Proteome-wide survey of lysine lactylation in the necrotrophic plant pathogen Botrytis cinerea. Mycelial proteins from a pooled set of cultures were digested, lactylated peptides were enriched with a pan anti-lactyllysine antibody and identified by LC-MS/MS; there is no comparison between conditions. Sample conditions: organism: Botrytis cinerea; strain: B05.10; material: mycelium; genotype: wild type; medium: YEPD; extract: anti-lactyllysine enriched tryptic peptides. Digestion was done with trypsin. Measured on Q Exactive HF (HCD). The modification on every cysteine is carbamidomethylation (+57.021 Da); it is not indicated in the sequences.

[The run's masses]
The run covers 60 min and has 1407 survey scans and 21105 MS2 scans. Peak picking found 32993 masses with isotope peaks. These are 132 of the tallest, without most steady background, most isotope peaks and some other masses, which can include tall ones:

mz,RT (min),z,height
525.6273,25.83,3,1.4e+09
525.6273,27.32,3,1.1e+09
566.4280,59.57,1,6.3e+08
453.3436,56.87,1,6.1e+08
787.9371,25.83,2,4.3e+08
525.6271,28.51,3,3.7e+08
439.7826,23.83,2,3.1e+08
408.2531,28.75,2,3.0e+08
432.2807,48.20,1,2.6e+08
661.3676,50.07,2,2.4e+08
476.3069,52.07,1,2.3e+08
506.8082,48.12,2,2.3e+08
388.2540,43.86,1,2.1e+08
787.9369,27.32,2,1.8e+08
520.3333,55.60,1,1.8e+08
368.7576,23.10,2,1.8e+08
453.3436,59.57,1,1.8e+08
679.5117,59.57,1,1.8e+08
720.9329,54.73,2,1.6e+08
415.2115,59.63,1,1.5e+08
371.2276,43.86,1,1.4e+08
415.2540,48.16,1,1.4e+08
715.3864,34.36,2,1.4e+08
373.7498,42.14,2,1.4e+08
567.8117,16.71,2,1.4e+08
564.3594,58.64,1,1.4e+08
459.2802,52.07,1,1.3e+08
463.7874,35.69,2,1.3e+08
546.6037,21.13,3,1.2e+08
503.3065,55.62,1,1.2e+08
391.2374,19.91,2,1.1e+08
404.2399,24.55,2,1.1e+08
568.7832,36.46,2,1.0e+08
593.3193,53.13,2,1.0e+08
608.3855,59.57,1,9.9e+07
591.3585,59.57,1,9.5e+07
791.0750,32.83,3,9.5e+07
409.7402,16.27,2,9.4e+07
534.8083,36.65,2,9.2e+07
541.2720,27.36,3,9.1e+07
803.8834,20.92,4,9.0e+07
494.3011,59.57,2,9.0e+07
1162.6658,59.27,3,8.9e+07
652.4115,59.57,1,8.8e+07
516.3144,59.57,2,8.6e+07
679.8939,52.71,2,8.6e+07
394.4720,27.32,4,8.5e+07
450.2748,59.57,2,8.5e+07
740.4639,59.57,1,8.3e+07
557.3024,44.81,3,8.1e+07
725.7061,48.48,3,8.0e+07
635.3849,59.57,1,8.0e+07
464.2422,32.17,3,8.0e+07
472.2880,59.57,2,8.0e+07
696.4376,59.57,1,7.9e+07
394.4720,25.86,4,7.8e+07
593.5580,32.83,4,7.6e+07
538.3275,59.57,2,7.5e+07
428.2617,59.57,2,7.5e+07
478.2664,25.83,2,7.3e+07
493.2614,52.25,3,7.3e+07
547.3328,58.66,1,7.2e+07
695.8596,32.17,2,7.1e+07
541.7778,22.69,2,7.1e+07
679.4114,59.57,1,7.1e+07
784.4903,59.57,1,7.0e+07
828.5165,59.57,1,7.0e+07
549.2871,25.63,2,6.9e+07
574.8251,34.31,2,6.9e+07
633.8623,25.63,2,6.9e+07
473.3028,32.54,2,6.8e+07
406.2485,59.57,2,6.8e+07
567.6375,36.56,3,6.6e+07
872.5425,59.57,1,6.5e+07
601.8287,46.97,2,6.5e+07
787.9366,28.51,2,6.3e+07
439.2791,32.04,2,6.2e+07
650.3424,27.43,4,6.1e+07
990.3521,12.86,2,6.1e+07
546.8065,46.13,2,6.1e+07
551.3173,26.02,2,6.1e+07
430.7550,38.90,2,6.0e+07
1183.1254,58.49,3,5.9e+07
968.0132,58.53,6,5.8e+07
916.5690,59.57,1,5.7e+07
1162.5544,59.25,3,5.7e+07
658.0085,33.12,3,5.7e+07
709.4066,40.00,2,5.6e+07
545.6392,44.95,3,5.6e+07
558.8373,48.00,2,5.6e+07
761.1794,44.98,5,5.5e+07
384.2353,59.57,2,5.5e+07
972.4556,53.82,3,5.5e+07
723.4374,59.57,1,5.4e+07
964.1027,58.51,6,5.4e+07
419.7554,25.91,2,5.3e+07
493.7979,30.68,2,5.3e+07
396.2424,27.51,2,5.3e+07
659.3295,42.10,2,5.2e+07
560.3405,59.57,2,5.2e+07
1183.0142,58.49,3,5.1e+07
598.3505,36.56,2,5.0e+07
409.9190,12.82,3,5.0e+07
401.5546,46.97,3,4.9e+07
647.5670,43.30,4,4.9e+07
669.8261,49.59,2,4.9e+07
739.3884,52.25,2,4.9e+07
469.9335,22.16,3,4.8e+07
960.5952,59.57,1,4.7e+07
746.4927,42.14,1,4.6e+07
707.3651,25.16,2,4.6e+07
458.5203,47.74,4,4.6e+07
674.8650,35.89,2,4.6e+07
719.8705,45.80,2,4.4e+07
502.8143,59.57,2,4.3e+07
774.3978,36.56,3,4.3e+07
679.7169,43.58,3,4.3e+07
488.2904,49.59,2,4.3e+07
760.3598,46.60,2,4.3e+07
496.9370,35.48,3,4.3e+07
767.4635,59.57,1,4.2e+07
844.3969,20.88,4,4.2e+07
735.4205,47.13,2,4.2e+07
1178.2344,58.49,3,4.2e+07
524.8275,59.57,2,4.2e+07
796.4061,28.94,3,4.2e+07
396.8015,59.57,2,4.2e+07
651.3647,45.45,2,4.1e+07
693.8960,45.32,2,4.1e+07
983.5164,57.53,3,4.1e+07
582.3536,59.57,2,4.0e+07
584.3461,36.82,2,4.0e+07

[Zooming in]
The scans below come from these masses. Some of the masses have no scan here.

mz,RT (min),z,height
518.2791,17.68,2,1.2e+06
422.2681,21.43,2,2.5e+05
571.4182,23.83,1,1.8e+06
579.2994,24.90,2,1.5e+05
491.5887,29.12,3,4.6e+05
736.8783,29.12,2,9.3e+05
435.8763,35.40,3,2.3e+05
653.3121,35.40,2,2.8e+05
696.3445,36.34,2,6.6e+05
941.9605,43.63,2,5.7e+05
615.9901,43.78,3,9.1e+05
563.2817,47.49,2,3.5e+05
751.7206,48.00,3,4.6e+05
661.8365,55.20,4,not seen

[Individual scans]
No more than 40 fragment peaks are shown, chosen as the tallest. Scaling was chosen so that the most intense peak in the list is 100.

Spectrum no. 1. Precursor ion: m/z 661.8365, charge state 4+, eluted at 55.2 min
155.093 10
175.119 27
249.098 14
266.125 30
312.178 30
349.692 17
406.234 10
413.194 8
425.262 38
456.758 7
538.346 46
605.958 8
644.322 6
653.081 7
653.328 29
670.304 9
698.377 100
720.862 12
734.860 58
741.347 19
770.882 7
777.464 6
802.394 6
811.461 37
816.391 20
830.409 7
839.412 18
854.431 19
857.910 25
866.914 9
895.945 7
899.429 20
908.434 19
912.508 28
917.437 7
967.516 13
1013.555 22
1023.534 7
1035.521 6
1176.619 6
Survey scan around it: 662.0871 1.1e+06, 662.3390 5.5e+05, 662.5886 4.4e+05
Peptide: HQFWAALLHSNYYTTLCLLHR - 0.99
Labelled peaks:
* 175.12 = y1
* 249.10 = b2-NH3
* 266.13 = b2
* 312.18 = y2
* 349.69 = y5++
* 406.23 = y6++
* 413.19 = b3
* 425.26 = y3
* 456.76 = y7++
* 538.35 = y4
* 644.32 = b11-H2O++
* 653.33 = b11++
* 670.30 = b5
* 698.38 = y5
* 734.86 = b12++
* 741.35 = b6
* 770.88 = y12++
* 811.46 = y6
* 816.39 = b13++
* 830.41 = y13-H2O++
* 839.41 = y13++
* 854.43 = b7
* 857.91 = b14-H2O++
* 866.91 = b14++
* 908.43 = b15-H2O++
* 912.51 = y7
* 917.44 = b15++
* 967.52 = b8
* 1013.56 = y8
* 1023.53 = y17++
* 1176.62 = y9

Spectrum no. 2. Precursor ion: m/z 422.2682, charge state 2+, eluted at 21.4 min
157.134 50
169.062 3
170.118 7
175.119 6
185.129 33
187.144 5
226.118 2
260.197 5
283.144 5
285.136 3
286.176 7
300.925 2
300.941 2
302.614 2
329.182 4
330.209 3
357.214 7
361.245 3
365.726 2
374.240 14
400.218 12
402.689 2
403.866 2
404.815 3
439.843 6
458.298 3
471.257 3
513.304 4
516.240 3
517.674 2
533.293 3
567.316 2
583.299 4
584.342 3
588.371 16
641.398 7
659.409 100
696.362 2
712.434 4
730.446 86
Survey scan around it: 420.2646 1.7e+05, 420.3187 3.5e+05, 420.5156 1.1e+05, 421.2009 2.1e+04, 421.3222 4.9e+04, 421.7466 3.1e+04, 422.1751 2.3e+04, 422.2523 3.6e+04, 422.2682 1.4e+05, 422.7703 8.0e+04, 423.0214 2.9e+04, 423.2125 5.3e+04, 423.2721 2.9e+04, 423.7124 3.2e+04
Peptide: LAAK[hydroxyisobutyryl]NLK - 0.45 or LAAK[hydroxyisobutyryl]NIK - 0.45
Mass alone cannot separate the I and L versions.
Labelled peaks (first sequence):
* 157.13 = a2
* 185.13 = b2
* 260.20 = y2
* 286.18 = y4-NH3++
* 329.18 = internal K[hydroxyisobutyryl]N
* 330.21 = y5++
* 357.21 = y3-NH3
* 365.73 = y6++
* 374.24 = y3
* 400.22 = internal AK[hydroxyisobutyryl]N
* 471.26 = internal AAK[hydroxyisobutyryl]N
* 513.30 = internal AK[hydroxyisobutyryl]NL
* 567.32 = b5-NH3
* 584.34 = b5
* 588.37 = y4
* 659.41 = y5
* 730.45 = y6

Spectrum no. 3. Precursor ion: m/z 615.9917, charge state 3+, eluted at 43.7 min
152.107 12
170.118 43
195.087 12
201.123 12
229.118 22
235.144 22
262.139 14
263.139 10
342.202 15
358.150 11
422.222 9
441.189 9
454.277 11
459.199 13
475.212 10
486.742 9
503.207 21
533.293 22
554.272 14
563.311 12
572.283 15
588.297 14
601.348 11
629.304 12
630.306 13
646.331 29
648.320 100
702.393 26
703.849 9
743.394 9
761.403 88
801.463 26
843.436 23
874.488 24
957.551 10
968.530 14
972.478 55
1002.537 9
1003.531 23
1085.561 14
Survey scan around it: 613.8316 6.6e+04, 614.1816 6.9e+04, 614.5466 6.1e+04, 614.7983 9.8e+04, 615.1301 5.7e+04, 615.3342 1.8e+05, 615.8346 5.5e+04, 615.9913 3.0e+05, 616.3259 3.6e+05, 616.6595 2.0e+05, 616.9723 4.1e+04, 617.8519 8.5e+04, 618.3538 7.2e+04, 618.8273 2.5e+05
Peptide: LDIVCSNSGVVTFGHIK - 0.90
Labelled peaks:
* 201.12 = a2
* 229.12 = b2
* 342.20 = b3
* 454.28 = y4
* 601.35 = y5
* 702.39 = y6
* 801.46 = y7
* 957.55 = y9

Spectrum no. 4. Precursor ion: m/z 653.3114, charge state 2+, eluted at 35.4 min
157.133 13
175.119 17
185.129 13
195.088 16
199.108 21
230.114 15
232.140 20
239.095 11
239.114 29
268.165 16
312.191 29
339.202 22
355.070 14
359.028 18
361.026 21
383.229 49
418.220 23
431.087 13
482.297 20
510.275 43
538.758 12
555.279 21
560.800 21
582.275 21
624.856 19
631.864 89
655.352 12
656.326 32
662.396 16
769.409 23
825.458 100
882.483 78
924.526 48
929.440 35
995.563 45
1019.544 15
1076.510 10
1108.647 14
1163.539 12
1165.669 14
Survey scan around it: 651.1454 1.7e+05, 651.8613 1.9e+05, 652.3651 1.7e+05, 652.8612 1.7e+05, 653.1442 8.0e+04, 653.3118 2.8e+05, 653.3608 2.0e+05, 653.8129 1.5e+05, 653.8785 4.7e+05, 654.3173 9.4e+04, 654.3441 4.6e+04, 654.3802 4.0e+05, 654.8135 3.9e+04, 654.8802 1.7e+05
Peptide: AASFCLTHWGR - 0.99
Labelled peaks:
* 175.12 = y1
* 230.11 = b3
* 232.14 = y2
* 418.22 = y3
* 538.76 = y8++
* 555.28 = y4
* 582.28 = y9++
* 656.33 = y5
* 769.41 = y6
* 929.44 = y7
* 1076.51 = y8
* 1163.54 = y9

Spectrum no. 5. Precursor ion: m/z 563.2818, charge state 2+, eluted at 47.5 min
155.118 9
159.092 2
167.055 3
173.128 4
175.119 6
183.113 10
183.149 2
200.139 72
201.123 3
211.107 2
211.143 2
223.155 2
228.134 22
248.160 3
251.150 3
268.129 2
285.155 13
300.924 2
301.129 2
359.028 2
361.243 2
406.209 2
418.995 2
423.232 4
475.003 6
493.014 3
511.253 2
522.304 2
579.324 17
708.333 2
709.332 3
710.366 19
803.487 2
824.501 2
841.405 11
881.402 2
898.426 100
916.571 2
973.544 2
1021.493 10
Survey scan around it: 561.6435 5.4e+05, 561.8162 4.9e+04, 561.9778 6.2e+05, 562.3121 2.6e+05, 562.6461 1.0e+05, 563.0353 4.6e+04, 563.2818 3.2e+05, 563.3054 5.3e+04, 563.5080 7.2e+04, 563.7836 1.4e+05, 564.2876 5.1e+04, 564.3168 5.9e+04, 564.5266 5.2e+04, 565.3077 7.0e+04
Peptide: NIGMMGVFTR - 0.99
Labelled peaks:
* 175.12 = y1
* 200.14 = a2
* 211.11 = b2-NH3
* 228.13 = b2
* 268.13 = b3-NH3
* 285.16 = b3
* 406.21 = y3-NH3
* 423.23 = y3
* 522.30 = y4
* 579.32 = y5
* 710.37 = y6
* 841.41 = y7
* 881.40 = y8-NH3
* 898.43 = y8

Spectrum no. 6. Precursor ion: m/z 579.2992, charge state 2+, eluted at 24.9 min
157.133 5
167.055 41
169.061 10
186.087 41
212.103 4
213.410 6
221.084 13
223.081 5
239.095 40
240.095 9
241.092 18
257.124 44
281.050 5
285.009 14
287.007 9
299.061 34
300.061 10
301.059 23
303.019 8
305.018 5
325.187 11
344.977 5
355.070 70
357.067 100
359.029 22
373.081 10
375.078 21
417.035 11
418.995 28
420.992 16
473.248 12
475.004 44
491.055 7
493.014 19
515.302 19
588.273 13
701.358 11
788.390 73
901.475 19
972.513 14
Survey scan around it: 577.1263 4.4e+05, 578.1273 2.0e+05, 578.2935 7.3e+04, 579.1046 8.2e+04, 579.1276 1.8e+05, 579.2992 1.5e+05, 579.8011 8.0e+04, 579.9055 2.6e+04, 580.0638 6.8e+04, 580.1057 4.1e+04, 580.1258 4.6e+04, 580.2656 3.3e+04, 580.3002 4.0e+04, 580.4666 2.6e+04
Peptide: ANAISIDNSPR - 0.99
Labelled peaks:
* 169.06 = b2-NH3
* 186.09 = b2
* 240.10 = b3-NH3
* 257.12 = b3
* 473.25 = y4
* 588.27 = y5
* 701.36 = y6
* 788.39 = y7
* 901.48 = y8
* 972.51 = y9

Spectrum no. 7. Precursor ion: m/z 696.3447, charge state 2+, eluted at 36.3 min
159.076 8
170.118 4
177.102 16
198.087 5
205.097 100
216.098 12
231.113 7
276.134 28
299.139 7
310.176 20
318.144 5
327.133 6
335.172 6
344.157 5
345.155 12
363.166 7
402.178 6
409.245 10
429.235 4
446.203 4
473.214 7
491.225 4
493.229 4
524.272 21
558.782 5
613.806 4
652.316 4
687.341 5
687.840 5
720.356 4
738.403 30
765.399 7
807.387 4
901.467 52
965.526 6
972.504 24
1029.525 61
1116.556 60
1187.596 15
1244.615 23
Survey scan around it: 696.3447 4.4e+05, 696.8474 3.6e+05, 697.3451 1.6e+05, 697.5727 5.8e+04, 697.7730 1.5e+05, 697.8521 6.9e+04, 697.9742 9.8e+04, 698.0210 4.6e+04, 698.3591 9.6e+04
Peptide: FGASGAYK[hydroxyisobutyryl]DVYK - 0.90
Labelled peaks:
* 159.08 = internal AS
* 177.10 = a2
* 198.09 = internal GAS-H2O
* 205.10 = b2
* 216.10 = internal GAS
* 276.13 = b3
* 310.18 = y2
* 335.17 = a4
* 345.16 = b4-H2O
* 363.17 = b4
* 402.18 = b5-H2O
* 409.25 = y3
* 429.24 = internal K[hydroxyisobutyryl]DV
* 473.21 = b6-H2O
* 491.23 = b6
* 493.23 = internal YK[hydroxyisobutyryl]D
* 524.27 = y4
* 558.78 = y9++
* 613.81 = y11-H2O++
* 687.34 = prec-H2O++
* 687.84 = prec-H2O++ isotope
* 738.40 = y5
* 901.47 = y6
* 972.50 = y7
* 1029.53 = y8
* 1116.56 = y9
* 1187.60 = y10
* 1244.62 = y11

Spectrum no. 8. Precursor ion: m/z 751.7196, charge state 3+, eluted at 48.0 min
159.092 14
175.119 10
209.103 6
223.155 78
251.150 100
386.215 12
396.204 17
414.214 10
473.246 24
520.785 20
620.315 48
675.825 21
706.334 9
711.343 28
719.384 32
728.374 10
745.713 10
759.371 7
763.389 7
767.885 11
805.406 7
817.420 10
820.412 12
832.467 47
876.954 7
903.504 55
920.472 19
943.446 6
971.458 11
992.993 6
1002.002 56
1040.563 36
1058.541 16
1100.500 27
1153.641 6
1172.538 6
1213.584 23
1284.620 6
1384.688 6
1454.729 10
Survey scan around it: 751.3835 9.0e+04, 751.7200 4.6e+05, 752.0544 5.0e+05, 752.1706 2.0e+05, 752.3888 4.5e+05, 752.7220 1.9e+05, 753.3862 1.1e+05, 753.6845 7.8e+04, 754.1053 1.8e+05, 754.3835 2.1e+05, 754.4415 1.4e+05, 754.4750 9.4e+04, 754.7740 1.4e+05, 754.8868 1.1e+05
Peptide: HLYSLNAGDEIHALVFSPNR - 0.99
Labelled peaks:
* 175.12 = y1
* 209.10 = internal HA
* 223.16 = a2
* 251.15 = b2
* 386.22 = y3
* 396.20 = b3-H2O
* 414.21 = b3
* 473.25 = y4
* 520.79 = y9++
* 620.32 = y5
* 675.83 = b12++
* 711.34 = b13++
* 719.38 = y6
* 728.37 = b6
* 745.71 = prec-H2O+++
* 759.37 = b14-NH3++
* 763.39 = y14++
* 767.89 = b14++
* 817.42 = b15++
* 820.41 = y15++
* 832.47 = y7
* 876.95 = y16++
* 903.50 = y8
* 920.47 = y17++
* 971.46 = b9
* 992.99 = y18-H2O++
* 1002.00 = y18++
* 1040.56 = y9
* 1058.54 = y19++
* 1100.50 = b10
* 1153.64 = y10
* 1213.58 = b11
* 1454.73 = y13

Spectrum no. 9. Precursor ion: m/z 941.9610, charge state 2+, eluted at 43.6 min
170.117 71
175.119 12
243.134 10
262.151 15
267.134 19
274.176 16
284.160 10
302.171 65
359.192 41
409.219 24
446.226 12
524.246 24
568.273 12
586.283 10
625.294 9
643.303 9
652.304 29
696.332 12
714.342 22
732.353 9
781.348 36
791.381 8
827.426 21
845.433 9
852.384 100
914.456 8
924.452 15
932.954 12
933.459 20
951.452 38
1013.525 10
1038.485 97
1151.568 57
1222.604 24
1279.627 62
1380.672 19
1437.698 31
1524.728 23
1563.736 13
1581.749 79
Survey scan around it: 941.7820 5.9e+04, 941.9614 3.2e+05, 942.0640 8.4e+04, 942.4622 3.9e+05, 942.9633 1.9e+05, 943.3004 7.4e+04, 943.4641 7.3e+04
Peptide: SK[hydroxyisobutyryl]GSGTGALSVAEQDFSR - 0.90
Labelled peaks:
* 175.12 = y1
* 262.15 = y2
* 274.18 = a2
* 284.16 = b2-H2O
* 302.17 = b2
* 359.19 = b3
* 409.22 = y3
* 446.23 = b4
* 524.25 = y4
* 586.28 = b6-H2O
* 643.30 = b7-H2O
* 652.30 = y5
* 714.34 = b8-H2O
* 732.35 = b8
* 781.35 = y6
* 791.38 = y16++
* 827.43 = b9-H2O
* 845.43 = b9
* 852.38 = y7
* 914.46 = b10-H2O
* 932.95 = prec-H2O++
* 933.46 = prec-H2O++ isotope
* 951.45 = y8
* 1013.53 = b11-H2O
* 1038.49 = y9
* 1151.57 = y10
* 1222.60 = y11
* 1279.63 = y12
* 1380.67 = y13
* 1437.70 = y14
* 1524.73 = y15
* 1563.74 = y16-H2O
* 1581.75 = y16

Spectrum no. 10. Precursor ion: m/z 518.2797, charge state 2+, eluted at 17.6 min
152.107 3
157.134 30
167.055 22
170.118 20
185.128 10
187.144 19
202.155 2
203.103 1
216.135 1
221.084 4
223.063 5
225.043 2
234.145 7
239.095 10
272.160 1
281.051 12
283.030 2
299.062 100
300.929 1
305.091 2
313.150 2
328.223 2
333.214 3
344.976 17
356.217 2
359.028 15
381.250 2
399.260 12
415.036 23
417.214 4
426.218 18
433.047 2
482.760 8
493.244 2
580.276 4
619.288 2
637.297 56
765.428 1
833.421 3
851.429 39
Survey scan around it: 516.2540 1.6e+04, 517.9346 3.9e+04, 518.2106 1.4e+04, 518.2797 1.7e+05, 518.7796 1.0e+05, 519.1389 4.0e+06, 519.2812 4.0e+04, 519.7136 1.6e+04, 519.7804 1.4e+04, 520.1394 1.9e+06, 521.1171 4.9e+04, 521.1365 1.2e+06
Peptide: ALK[hydroxyisobutyryl]GSCVSK - 0.90
Labelled peaks:
* 157.13 = a2
* 185.13 = b2
* 216.14 = y2-H2O
* 234.15 = y2
* 272.16 = b5++
* 305.09 = internal GSC
* 328.22 = internal LK[hydroxyisobutyryl]
* 333.21 = y3
* 381.25 = b3-H2O
* 399.26 = b3
* 417.21 = y7-H2O++
* 426.22 = y7++
* 482.76 = y8++
* 493.24 = y4
* 580.28 = y5
* 619.29 = y6-H2O
* 637.30 = y6
* 833.42 = y7-H2O
* 851.43 = y7

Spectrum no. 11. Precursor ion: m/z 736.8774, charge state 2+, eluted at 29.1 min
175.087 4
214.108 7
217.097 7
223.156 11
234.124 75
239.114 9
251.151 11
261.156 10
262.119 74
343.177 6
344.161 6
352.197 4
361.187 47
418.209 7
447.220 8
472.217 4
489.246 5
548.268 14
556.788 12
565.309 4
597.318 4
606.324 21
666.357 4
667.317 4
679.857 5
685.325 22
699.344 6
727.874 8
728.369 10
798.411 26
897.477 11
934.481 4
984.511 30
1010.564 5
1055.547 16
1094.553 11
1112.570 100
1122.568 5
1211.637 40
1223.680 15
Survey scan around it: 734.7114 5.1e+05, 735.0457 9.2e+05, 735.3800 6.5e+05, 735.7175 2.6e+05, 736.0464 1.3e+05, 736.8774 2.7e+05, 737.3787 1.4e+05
Peptide: NFVGASVLHTGEGGK - 0.99
Labelled peaks:
* 223.16 = internal LH-CO
* 234.12 = a2
* 239.11 = internal HT
* 251.15 = internal LH
* 261.16 = y3
* 262.12 = b2
* 343.18 = b3-H2O
* 344.16 = b3-NH3
* 352.20 = internal LHT
* 361.19 = b3
* 418.21 = b4
* 447.22 = y5
* 472.22 = b5-NH3
* 489.25 = b5
* 548.27 = y6
* 556.79 = y12++
* 597.32 = y13-H2O++
* 606.32 = y13++
* 667.32 = y7-H2O
* 679.86 = y14++
* 685.33 = y7
* 727.87 = prec-H2O++
* 728.37 = prec-NH3++
* 798.41 = y8
* 897.48 = y9
* 984.51 = y10
* 1055.55 = y11
* 1094.55 = y12-H2O
* 1112.57 = y12
* 1211.64 = y13

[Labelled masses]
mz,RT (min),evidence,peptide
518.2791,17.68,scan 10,ALK[hydroxyisobutyryl]GSCVSK
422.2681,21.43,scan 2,LAAK[hydroxyisobutyryl]NLK (I or L uncertain)
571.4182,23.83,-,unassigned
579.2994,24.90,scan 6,ANAISIDNSPR
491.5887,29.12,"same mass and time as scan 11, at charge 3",NFVGASVLHTGEGGK
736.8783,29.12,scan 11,NFVGASVLHTGEGGK
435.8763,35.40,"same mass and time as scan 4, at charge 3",AASFCLTHWGR
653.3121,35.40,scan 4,AASFCLTHWGR
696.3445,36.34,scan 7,FGASGAYK[hydroxyisobutyryl]DVYK
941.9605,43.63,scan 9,SK[hydroxyisobutyryl]GSGTGALSVAEQDFSR
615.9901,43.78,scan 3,LDIVCSNSGVVTFGHIK
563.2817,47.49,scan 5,NIGMMGVFTR
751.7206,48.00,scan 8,HLYSLNAGDEIHALVFSPNR
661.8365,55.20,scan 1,HQFWAALLHSNYYTTLCLLHR